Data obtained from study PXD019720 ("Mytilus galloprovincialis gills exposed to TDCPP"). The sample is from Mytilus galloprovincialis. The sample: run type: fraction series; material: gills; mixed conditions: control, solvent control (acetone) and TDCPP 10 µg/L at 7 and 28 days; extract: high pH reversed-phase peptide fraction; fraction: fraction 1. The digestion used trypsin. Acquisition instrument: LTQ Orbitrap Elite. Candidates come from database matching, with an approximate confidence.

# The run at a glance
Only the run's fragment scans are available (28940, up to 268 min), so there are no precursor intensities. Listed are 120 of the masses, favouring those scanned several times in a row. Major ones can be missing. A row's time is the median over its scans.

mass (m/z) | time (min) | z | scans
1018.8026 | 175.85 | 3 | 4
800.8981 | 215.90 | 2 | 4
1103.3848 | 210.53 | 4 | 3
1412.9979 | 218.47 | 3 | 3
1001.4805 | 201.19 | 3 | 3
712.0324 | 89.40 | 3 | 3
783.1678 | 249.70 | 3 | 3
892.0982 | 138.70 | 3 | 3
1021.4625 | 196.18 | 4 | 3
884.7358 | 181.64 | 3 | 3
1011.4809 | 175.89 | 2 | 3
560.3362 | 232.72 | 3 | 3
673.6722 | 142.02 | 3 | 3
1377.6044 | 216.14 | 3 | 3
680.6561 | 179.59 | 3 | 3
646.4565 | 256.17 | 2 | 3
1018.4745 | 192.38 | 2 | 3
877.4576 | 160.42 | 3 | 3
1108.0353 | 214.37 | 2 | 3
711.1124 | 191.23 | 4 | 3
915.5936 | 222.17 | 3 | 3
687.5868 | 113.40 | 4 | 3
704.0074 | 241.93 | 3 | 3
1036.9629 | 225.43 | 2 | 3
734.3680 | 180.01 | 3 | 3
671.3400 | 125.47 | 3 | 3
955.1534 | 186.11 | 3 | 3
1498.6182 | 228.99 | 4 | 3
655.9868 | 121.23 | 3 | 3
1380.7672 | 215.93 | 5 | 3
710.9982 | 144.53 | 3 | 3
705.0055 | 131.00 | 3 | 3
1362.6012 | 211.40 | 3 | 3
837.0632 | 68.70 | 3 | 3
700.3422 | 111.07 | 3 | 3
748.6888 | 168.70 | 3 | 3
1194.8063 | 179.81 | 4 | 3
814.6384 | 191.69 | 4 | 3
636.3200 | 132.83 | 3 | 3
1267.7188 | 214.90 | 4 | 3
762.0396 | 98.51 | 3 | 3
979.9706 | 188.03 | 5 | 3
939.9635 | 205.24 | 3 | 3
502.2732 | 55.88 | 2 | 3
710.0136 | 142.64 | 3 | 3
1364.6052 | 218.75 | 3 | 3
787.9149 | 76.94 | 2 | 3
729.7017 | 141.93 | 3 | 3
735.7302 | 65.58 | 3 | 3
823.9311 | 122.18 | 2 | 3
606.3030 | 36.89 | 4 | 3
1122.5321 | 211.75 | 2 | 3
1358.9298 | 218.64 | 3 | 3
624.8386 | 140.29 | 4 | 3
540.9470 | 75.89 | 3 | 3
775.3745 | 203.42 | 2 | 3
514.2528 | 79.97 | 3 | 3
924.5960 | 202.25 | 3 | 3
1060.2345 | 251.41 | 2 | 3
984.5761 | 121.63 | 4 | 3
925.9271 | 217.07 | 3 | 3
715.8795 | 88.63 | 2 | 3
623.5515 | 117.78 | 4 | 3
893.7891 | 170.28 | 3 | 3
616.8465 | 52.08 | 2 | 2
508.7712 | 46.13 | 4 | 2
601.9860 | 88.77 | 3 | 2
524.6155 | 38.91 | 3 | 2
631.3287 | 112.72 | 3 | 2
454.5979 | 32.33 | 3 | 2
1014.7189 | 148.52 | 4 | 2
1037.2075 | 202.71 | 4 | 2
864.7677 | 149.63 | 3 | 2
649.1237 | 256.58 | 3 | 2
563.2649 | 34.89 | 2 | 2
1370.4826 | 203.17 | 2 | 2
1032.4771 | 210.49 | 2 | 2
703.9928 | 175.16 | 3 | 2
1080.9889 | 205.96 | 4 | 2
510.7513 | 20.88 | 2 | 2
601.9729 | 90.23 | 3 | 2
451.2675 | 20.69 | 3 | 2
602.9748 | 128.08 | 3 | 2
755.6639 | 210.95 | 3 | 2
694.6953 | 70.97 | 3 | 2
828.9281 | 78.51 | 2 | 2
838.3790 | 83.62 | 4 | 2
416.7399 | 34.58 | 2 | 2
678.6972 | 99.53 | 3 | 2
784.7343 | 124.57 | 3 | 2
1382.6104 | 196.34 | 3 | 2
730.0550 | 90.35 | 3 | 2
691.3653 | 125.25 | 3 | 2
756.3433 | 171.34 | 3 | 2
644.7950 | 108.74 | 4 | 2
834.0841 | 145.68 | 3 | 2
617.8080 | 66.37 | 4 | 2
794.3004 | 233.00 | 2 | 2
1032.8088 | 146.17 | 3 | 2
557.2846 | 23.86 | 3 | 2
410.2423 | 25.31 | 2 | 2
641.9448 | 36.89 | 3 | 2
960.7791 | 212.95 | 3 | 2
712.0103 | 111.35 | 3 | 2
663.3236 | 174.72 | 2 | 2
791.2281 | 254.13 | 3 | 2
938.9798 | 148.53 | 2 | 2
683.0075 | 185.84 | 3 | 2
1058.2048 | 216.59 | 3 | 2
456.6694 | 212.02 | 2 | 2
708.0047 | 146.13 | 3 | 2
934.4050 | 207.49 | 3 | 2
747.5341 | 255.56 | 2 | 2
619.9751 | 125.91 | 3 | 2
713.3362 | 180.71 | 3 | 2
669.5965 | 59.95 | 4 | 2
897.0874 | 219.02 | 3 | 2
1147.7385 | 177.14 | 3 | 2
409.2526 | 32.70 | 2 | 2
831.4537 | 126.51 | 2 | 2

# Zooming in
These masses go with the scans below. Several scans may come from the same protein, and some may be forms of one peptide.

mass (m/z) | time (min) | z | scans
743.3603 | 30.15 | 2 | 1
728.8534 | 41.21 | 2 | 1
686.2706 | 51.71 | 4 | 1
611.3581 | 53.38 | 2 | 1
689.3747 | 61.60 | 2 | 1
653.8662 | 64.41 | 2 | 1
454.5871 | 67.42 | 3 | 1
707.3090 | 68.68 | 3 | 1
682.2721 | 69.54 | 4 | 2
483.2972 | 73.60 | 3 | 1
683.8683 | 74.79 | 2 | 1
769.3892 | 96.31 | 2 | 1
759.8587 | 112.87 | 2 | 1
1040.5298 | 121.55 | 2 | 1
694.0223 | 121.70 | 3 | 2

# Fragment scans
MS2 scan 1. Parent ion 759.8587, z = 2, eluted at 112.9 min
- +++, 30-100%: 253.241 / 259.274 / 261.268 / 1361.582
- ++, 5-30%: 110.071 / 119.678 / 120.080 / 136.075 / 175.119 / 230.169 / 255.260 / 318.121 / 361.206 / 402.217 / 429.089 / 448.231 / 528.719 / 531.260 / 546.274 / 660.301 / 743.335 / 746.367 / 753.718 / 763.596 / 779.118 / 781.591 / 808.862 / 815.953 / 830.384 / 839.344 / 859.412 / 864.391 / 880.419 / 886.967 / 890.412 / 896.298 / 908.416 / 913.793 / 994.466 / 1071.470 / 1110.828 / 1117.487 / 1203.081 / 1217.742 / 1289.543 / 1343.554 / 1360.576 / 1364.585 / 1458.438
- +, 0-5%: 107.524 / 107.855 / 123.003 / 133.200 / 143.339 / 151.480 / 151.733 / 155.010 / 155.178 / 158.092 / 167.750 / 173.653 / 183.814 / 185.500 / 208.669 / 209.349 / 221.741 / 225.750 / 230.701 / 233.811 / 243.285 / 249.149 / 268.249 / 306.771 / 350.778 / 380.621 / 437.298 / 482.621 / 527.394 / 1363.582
Matched peaks: imm F = 120.080, imm Y = 136.075, y1-NH3 = 158.092, y1 = 175.119, intact tag = 230.169, y2-NH3 = 318.121, b2 = 402.217, y3 = 448.231, b3 = 531.260, b4 = 660.301, b5-H2O = 743.335, y6 = 859.412, a6 = 880.419, b6-H2O = 890.412, b6 = 908.416, b7 = 1071.470, y8 = 1117.487
Proposed peptide: (tmt)-GDEETFYLC(cam)R
Estimated probability: 99%

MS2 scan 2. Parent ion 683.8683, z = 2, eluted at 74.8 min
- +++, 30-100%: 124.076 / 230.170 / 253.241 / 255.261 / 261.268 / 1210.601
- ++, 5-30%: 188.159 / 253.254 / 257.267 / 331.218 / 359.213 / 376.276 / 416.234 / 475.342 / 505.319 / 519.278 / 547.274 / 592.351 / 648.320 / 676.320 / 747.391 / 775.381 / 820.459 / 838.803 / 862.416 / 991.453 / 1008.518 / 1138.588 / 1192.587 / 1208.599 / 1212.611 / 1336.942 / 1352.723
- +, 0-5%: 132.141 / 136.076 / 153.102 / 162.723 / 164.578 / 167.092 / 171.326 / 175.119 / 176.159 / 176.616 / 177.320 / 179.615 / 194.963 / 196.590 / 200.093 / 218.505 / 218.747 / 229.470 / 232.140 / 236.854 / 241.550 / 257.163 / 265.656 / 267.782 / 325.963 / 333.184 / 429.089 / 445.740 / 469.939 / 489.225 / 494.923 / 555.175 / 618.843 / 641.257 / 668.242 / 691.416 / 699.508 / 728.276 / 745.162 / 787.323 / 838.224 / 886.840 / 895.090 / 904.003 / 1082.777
Matched peaks: intact tag = 230.170, a1 = 331.218, b1 = 359.213, y1 = 376.276, b2 = 416.234, y2 = 505.319, a3 = 519.278, b3 = 547.274, y3 = 592.351, a4 = 648.320, b4 = 676.320, y4 = 691.416, a5 = 747.391, b5 = 775.381, y5 = 820.459, b6 = 862.416, b7 = 991.453, y7 = 1008.518
Proposed peptide: (tmt)-EGMEVSEK(tmt)
Estimated probability: 99%

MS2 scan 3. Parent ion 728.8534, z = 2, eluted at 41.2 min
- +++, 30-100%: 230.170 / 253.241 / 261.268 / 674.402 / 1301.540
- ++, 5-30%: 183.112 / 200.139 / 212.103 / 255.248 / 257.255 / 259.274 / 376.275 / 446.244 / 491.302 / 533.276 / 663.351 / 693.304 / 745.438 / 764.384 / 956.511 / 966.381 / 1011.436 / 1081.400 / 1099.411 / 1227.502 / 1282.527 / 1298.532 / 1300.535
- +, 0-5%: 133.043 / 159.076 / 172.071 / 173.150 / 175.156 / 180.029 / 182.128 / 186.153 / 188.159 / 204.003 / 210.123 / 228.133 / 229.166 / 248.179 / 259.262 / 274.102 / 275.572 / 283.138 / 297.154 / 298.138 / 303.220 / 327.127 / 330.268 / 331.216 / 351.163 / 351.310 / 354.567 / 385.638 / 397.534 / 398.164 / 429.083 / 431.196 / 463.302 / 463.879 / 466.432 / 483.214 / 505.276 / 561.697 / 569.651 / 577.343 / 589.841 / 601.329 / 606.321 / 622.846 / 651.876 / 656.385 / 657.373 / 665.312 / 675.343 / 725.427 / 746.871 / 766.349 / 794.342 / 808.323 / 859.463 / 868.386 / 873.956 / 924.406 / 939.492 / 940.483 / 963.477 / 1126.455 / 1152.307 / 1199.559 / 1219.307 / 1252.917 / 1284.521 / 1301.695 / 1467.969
Matched peaks: none
Proposed peptide: unknown

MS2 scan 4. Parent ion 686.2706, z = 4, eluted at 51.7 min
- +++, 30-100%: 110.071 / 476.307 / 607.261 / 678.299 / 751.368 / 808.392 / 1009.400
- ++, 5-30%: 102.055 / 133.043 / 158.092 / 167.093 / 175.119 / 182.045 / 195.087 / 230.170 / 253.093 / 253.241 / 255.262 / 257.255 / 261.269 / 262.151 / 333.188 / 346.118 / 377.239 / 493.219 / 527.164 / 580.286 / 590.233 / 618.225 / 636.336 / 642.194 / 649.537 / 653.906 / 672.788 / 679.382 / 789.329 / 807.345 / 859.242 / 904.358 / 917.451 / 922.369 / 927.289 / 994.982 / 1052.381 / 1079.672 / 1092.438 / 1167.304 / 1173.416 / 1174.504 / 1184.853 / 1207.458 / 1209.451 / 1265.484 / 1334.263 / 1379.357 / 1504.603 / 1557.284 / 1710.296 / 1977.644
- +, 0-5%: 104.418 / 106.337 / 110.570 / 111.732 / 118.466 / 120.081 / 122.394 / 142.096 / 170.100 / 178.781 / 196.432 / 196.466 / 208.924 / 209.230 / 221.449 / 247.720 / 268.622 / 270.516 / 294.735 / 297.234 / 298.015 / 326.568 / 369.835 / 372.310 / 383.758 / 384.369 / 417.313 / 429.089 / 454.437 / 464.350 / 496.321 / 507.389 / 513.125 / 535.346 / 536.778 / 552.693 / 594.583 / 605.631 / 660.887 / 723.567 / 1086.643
Matched peaks: imm E = 102.055, imm H = 110.071, imm F = 120.081, imm C(cam) = 133.043, y1-NH3 = 158.092, internal GH-CO = 167.093, y1 = 175.119, internal GH = 195.087, intact tag = 230.170, internal HD = 253.093, y2 = 262.151, y3 = 333.188, internal ANC(cam) = 346.118, b1 = 377.239, b2 = 476.307, y4 = 493.219, internal HNDC(cam) = 527.164, y5-NH3 = 590.233, y5 = 607.261, b3 = 636.336, y6 = 678.299, b4 = 751.368, y7-H2O = 789.329, y7 = 807.345, b5 = 808.392, y8-H2O = 904.358, y8 = 922.369, y9 = 1009.400, y10-CH4SO = 1092.438, b8 = 1174.504, y11-CH4SO = 1207.458
Proposed peptide: (tmt)-FVC(cam)DGHNDC(cam)HDM(ox)SDEANC(cam)ASR
Estimated probability: 98%

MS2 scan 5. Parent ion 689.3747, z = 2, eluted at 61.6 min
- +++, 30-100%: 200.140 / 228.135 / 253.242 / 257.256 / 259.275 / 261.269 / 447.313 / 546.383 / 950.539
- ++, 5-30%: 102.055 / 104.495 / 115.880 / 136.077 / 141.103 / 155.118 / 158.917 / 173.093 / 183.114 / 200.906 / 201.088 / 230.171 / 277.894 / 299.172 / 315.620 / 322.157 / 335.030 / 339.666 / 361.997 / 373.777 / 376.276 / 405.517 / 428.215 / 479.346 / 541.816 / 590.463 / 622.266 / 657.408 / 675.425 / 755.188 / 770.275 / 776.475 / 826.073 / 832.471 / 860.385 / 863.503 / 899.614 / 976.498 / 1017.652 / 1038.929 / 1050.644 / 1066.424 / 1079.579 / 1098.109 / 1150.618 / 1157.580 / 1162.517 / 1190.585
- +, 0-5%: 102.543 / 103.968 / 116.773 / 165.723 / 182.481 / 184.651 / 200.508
Matched peaks: imm E = 102.055, internal AE-CO = 173.093, a2 = 200.140, internal AE = 201.088, b2 = 228.135, intact tag = 230.171, b3 = 299.172, y1 = 376.276, b4 = 428.215, y2 = 447.313, y3 = 546.383, y4-H2O = 657.408, y4 = 675.425, y5 = 776.475, y6 = 863.503, y7 = 950.539, y8 = 1079.579, y9 = 1150.618
Proposed peptide: NIAESSTEVAK(tmt)
Estimated probability: 99%

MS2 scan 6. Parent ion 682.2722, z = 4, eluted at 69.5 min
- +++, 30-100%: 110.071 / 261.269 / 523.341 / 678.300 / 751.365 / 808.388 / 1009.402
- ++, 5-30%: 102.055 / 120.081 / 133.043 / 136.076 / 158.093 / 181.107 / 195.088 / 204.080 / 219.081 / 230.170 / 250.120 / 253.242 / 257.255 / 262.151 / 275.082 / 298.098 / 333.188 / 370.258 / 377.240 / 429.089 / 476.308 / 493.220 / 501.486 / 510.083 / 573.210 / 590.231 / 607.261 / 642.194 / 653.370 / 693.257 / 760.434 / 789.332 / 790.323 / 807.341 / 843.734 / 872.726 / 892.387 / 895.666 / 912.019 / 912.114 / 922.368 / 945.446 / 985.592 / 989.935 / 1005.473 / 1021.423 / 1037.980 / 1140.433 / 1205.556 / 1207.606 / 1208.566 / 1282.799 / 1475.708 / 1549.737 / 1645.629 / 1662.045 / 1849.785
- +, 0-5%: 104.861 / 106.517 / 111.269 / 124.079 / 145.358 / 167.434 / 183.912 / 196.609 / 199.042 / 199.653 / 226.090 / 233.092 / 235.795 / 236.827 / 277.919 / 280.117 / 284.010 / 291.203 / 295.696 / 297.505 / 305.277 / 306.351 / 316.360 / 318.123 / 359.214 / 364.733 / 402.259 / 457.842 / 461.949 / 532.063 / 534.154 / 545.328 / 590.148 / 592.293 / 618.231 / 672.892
Compared with scan 4, this peptide measures about 15.99 Da lighter. Recurring here: that scan's y2, y3, y4, y5, y6, y7, y8 and y9.
Matched peaks: imm E = 102.055, imm H = 110.071, imm F = 120.081, imm C(cam) = 133.043, y1-NH3 = 158.093, internal GH = 195.088, internal MS = 219.081, intact tag = 230.170, y2 = 262.151, internal NC(cam) = 275.082, internal C(cam)H = 298.098, y3 = 333.188, b1 = 377.240, b2 = 476.308, y4 = 493.220, y5-NH3 = 590.231, y5 = 607.261, y6 = 678.300, b4 = 751.365, y7-H2O = 789.332, y7-NH3 = 790.323, y7 = 807.341, b5 = 808.388, y8 = 922.368, b6 = 945.446, y9 = 1009.402, y10 = 1140.433
Proposed peptide: (tmt)-FVC(cam)DGHNDC(cam)HDMSDEANC(cam)ASR
Estimated probability: 99%

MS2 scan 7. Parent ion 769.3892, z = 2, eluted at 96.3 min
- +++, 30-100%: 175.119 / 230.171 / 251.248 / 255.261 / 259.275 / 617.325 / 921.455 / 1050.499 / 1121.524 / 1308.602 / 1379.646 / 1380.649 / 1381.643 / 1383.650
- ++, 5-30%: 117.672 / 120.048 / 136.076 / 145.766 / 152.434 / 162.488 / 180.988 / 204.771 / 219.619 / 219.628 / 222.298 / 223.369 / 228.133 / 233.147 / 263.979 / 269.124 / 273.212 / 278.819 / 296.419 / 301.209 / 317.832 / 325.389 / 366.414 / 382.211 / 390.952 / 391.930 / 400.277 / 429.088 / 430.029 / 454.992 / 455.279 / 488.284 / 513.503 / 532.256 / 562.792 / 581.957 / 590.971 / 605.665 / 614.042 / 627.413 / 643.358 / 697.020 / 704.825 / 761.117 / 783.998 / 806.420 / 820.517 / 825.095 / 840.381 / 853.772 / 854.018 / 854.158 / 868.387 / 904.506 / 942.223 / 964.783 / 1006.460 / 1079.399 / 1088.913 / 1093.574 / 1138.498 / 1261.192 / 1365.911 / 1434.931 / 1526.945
Matched peaks: imm Y = 136.076, y1 = 175.119, intact tag = 230.171, a1 = 273.212, b1 = 301.209, b2 = 400.277, y4 = 488.284, y5 = 617.325, b4 = 643.358, b5 = 806.420, b6 = 921.455, y8-H2O = 1006.460, b7 = 1050.499, b8 = 1121.524, y9 = 1138.498
Proposed peptide: (tmt)-AVNEYDEALER
Estimated probability: 99%

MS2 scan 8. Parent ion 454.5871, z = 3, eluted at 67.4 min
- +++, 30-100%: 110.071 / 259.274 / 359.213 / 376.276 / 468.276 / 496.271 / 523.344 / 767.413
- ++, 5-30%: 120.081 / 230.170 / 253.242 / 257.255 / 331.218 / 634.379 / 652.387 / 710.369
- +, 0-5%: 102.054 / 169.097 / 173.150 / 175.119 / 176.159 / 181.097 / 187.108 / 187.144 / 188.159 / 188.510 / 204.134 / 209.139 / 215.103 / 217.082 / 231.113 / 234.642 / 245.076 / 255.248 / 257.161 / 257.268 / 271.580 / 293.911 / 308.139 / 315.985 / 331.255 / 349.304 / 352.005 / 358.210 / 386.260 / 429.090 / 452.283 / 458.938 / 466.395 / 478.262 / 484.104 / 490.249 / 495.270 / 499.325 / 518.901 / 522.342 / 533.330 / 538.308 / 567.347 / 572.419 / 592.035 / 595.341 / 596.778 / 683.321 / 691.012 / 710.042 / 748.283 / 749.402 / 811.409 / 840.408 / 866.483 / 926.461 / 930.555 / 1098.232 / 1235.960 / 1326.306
Matched peaks: imm E = 102.054, imm H = 110.071, imm F = 120.081, internal VD-CO = 187.108, internal VD = 215.103, internal DE-CO = 217.082, intact tag = 230.170, internal DE = 245.076, a1 = 331.218, b1 = 359.213, y1 = 376.276, a2 = 468.276, b2-H2O = 478.262, b2 = 496.271, y2 = 523.344, a3 = 567.347, b3 = 595.341, y3-H2O = 634.379, y3 = 652.387, b4 = 710.369, y4-H2O = 749.402, y4 = 767.413, y5 = 866.483
Proposed peptide: (tmt)-EHVDEFK(tmt)
Estimated probability: 99%

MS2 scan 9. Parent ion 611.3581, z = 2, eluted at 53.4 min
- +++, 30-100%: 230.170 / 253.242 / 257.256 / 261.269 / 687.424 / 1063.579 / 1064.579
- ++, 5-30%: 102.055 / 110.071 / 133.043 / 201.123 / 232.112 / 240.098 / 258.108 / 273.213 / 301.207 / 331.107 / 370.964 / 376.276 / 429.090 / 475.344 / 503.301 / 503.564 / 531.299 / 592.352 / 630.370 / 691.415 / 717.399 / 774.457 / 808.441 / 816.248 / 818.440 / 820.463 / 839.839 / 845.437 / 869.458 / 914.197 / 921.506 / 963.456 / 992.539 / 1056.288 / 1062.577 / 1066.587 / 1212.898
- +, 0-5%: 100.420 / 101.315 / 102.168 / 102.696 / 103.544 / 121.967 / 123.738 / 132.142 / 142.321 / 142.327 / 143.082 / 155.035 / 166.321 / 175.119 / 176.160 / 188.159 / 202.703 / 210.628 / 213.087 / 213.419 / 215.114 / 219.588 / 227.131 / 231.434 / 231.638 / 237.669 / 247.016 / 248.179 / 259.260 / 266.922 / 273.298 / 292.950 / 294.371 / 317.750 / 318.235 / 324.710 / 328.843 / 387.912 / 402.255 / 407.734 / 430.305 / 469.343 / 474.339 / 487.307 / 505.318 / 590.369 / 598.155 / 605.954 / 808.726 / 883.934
Matched peaks: imm E = 102.055, intact tag = 230.170, a1 = 273.213, b1 = 301.207, y1 = 376.276, b2 = 402.255, y2-H2O = 487.307, a3 = 503.301, y2 = 505.318, b3 = 531.299, y3 = 592.352, b4 = 630.370, y4 = 691.415, b5 = 717.399, y5 = 820.463, y6 = 921.506
Proposed peptide: (tmt)-ATEVSEK(tmt)
Estimated probability: 90%

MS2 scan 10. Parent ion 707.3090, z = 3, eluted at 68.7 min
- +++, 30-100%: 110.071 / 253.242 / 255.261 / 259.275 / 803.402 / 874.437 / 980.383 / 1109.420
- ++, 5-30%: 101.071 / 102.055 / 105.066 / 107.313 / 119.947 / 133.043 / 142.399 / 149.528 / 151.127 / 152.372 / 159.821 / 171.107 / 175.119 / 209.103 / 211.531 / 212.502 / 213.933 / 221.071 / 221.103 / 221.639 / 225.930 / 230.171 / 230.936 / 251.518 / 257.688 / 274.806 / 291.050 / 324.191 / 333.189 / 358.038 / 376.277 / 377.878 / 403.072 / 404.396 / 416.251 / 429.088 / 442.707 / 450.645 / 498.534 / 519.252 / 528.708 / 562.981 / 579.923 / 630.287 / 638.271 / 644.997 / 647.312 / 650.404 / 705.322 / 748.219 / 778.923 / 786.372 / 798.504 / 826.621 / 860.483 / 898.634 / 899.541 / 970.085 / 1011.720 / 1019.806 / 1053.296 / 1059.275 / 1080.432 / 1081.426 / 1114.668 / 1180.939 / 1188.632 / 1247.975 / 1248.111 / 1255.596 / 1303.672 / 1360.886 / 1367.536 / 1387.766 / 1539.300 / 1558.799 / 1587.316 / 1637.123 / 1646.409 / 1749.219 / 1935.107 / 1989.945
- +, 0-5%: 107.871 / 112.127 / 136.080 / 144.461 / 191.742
Matched peaks: imm Q = 101.071, imm E = 102.055, imm H = 110.071, imm C(cam) = 133.043, y1 = 175.119, intact tag = 230.171, y3 = 333.189, b1 = 416.251, y5 = 519.252, y6-NH3 = 630.287, y6 = 647.312, b3 = 705.322, y8-NH3 = 786.372, y8 = 803.402, y9 = 874.437, b5 = 980.383, a6 = 1081.426, b6 = 1109.420
Proposed peptide: (tmt)-WC(cam)EC(cam)DEHAGVQGEASR
Estimated probability: 99%

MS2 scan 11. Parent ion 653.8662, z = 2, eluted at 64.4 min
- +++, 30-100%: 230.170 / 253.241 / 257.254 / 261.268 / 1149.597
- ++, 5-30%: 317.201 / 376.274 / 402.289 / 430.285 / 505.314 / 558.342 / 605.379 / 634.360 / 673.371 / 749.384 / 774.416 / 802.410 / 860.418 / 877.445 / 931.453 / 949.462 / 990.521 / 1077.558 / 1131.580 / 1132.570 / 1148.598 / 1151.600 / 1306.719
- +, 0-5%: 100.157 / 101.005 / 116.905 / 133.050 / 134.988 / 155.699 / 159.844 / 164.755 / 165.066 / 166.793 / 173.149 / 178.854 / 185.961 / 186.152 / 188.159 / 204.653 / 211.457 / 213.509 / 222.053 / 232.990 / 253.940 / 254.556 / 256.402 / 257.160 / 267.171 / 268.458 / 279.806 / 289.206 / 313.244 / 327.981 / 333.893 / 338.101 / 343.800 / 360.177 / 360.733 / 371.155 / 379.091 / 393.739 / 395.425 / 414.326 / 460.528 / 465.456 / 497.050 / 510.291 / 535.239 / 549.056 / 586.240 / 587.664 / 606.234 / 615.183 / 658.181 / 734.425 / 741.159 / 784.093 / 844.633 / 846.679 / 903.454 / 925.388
Matched peaks: intact tag = 230.170, a1 = 289.206, b1 = 317.201, y1 = 376.274, a2 = 402.289, b2 = 430.285, y2 = 505.314, b3 = 558.342, y3 = 634.360, b4 = 673.371, y4 = 749.384, a5 = 774.416, b5 = 802.410, y5-NH3 = 860.418, y5 = 877.445, a6 = 903.454, b6 = 931.453, y6 = 990.521, p = 1306.719
Proposed peptide: (tmt)-SIQDEEK(tmt)
Estimated probability: 70%
Lower-ranked matches: (tmt)-SIDQEEK(tmt) (prob. 5%)
These differ by one swap of neighbours.

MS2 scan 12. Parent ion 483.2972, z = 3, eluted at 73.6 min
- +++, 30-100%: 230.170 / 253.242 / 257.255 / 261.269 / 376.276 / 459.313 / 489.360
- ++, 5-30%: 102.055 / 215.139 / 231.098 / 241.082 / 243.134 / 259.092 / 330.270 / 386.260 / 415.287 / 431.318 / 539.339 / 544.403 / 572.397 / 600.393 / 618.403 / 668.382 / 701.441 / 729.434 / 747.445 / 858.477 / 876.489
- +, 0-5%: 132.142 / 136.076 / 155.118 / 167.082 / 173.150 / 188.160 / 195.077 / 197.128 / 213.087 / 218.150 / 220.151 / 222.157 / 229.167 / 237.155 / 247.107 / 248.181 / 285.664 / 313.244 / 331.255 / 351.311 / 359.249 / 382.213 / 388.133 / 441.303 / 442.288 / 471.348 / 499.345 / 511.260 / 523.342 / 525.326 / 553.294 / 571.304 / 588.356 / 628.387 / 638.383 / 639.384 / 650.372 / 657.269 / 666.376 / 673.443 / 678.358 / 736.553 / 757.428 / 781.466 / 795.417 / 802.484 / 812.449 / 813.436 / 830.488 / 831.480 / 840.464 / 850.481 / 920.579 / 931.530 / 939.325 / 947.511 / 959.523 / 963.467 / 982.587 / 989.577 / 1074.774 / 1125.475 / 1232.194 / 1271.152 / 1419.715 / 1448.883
Matched peaks: imm E = 102.055, intact tag = 230.170, y1-NH3 = 359.249, y1 = 376.276, y2-H2O = 471.348, y2 = 489.360, b4 = 588.356, y3-H2O = 600.393, y3 = 618.403, a5 = 673.443, b5 = 701.441, y4-H2O = 729.434, y4 = 747.445, a6 = 802.484, b6 = 830.488, a7 = 931.530, b7 = 959.523
Proposed peptide: (tmt)-SSALLEELK(tmt)
Estimated probability: 85%

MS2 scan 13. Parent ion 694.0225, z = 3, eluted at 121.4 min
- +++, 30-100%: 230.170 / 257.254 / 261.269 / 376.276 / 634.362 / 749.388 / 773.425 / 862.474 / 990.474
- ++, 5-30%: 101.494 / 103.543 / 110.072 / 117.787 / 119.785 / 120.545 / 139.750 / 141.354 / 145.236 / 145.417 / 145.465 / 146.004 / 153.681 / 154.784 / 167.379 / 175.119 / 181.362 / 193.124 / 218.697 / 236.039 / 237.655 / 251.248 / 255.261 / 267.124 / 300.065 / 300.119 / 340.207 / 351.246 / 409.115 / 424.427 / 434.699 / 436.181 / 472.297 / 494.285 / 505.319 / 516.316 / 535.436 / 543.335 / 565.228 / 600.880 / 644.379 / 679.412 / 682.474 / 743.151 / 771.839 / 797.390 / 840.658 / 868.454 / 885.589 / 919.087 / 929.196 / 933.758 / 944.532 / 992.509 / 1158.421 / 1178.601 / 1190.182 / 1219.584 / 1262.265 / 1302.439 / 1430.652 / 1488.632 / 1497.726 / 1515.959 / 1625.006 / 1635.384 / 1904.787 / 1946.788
Matched peaks: intact tag = 230.170, y1 = 376.276, b2 = 472.297, y2 = 505.319, b3 = 543.335, y3 = 634.362, b4 = 644.379, y4 = 749.388, b5 = 773.425, y5 = 862.474, b7 = 990.474
Proposed peptide: (tmt)-ELATEC(cam)GVELDEEK(tmt)
Estimated probability: 99%

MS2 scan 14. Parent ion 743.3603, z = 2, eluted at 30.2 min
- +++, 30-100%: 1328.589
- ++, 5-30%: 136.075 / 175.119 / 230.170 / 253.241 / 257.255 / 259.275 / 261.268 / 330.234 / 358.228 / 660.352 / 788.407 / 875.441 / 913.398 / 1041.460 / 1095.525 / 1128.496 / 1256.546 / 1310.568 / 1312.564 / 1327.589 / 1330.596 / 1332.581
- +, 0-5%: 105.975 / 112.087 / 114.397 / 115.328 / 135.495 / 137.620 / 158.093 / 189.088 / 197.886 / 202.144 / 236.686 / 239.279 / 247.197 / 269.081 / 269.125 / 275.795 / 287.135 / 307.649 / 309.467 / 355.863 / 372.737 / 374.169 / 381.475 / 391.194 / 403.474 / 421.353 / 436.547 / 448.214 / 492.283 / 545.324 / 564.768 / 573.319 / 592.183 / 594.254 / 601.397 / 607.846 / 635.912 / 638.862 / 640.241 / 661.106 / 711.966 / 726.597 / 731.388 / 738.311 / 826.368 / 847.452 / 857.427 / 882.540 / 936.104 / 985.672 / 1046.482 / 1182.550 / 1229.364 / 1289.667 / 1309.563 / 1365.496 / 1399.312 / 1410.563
Matched peaks: imm R-NH3 = 112.087, imm Y = 136.075, y1-NH3 = 158.093, y1 = 175.119, intact tag = 230.170, y2-NH3 = 287.135, a1 = 330.234, b1 = 358.228, y3-NH3 = 374.169, y3 = 391.194, y4 = 448.214, a3 = 545.324, b3 = 573.319, y5-NH3 = 594.254, b4 = 660.352, b5 = 731.388, y7-NH3 = 738.311, b6 = 788.407, y8 = 826.368, a7 = 847.452, b7-H2O = 857.427, b7 = 875.441, y9 = 913.398, y10 = 1041.460, b9 = 1095.525, y11 = 1128.496, b10 = 1182.550
Proposed peptide: (tmt)-QSQSAGSYGSER
Estimated probability: 99%

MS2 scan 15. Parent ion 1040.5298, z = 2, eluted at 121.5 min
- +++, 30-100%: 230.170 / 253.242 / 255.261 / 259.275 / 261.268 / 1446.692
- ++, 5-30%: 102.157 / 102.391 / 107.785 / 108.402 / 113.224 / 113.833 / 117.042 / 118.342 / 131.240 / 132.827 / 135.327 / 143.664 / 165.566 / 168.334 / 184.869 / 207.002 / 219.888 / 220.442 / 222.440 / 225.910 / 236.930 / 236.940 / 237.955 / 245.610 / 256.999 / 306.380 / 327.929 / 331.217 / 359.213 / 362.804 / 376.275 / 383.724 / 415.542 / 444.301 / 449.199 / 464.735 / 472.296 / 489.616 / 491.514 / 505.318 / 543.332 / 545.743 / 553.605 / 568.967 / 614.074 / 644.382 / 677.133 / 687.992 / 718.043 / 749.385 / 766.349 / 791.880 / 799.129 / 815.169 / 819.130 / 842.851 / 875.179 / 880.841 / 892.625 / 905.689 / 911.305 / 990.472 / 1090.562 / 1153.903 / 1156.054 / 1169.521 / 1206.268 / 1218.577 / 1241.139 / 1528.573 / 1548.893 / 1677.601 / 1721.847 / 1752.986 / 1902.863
Same neutral mass as scan 13, in a different charge state and at about the same time. The peaks in common include scan 13's b2, b3, b4, b7, y1, y2 and y4.
Matched peaks: intact tag = 230.170, a1 = 331.217, b1 = 359.213, y1 = 376.275, a2 = 444.301, b2 = 472.296, y2 = 505.318, b3 = 543.332, b4 = 644.382, y4 = 749.385, b7 = 990.472, b9 = 1218.577, b11 = 1446.692, y13 = 1721.847
Proposed peptide: (tmt)-ELATEC(cam)GVELDEEK(tmt)
Estimated probability: 99%

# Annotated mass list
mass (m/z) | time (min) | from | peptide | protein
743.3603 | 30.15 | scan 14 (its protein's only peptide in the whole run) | (tmt)-QSQSAGSYGSER | Uncharacterized protein (A0A8B6BZ76) (rests on one peptide)
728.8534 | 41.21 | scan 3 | not assigned | -
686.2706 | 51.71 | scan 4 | (tmt)-FVC(cam)DGHNDC(cam)HDM(ox)SDEANC(cam)ASR | Uncharacterized protein (A0A8B6DK78)
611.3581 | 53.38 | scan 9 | (tmt)-ATEVSEK(tmt) | Dynein heavy chain, axonemal (A0A8B6FDU3)
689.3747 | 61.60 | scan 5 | NIAESSTEVAK(tmt) | Vinculin (A0A8B6BJ49)
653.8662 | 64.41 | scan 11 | (tmt)-SIQDEEK(tmt) (uncertain) | -
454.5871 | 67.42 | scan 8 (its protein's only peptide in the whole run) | (tmt)-EHVDEFK(tmt) | UTP--glucose-1-phosphate uridylyltransferase (A0A8B6ET33) (rests on one peptide)
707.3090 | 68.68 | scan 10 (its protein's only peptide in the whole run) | (tmt)-WC(cam)EC(cam)DEHAGVQGEASR | Uncharacterized protein (A0A8B6EK29) (rests on one peptide)
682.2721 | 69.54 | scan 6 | (tmt)-FVC(cam)DGHNDC(cam)HDMSDEANC(cam)ASR | Uncharacterized protein (A0A8B6DK78)
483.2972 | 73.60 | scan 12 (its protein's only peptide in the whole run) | (tmt)-SSALLEELK(tmt) | SH3 domain-containing protein (A0A8B6F8G5) (rests on one peptide)
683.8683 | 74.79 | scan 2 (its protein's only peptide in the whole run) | (tmt)-EGMEVSEK(tmt) | DUF5580 domain-containing protein (A0A8B6D7Z3) (rests on one peptide)
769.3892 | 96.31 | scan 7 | (tmt)-AVNEYDEALER | Tetratricopeptide repeat protein 30 (A0A8B6CPP5)
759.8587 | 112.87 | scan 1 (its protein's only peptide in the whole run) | (tmt)-GDEETFYLC(cam)R | Uncharacterized protein (A0A8B6EUJ0) (rests on one peptide)
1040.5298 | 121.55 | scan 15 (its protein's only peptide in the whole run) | (tmt)-ELATEC(cam)GVELDEEK(tmt) | Dolichyl-diphosphooligosaccharide--protein glycosyltransferase 48 kDa subunit (A0A8B6EYM9) (rests on one peptide)
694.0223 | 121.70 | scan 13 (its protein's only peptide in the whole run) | (tmt)-ELATEC(cam)GVELDEEK(tmt) | Dolichyl-diphosphooligosaccharide--protein glycosyltransferase 48 kDa subunit (A0A8B6EYM9) (rests on one peptide)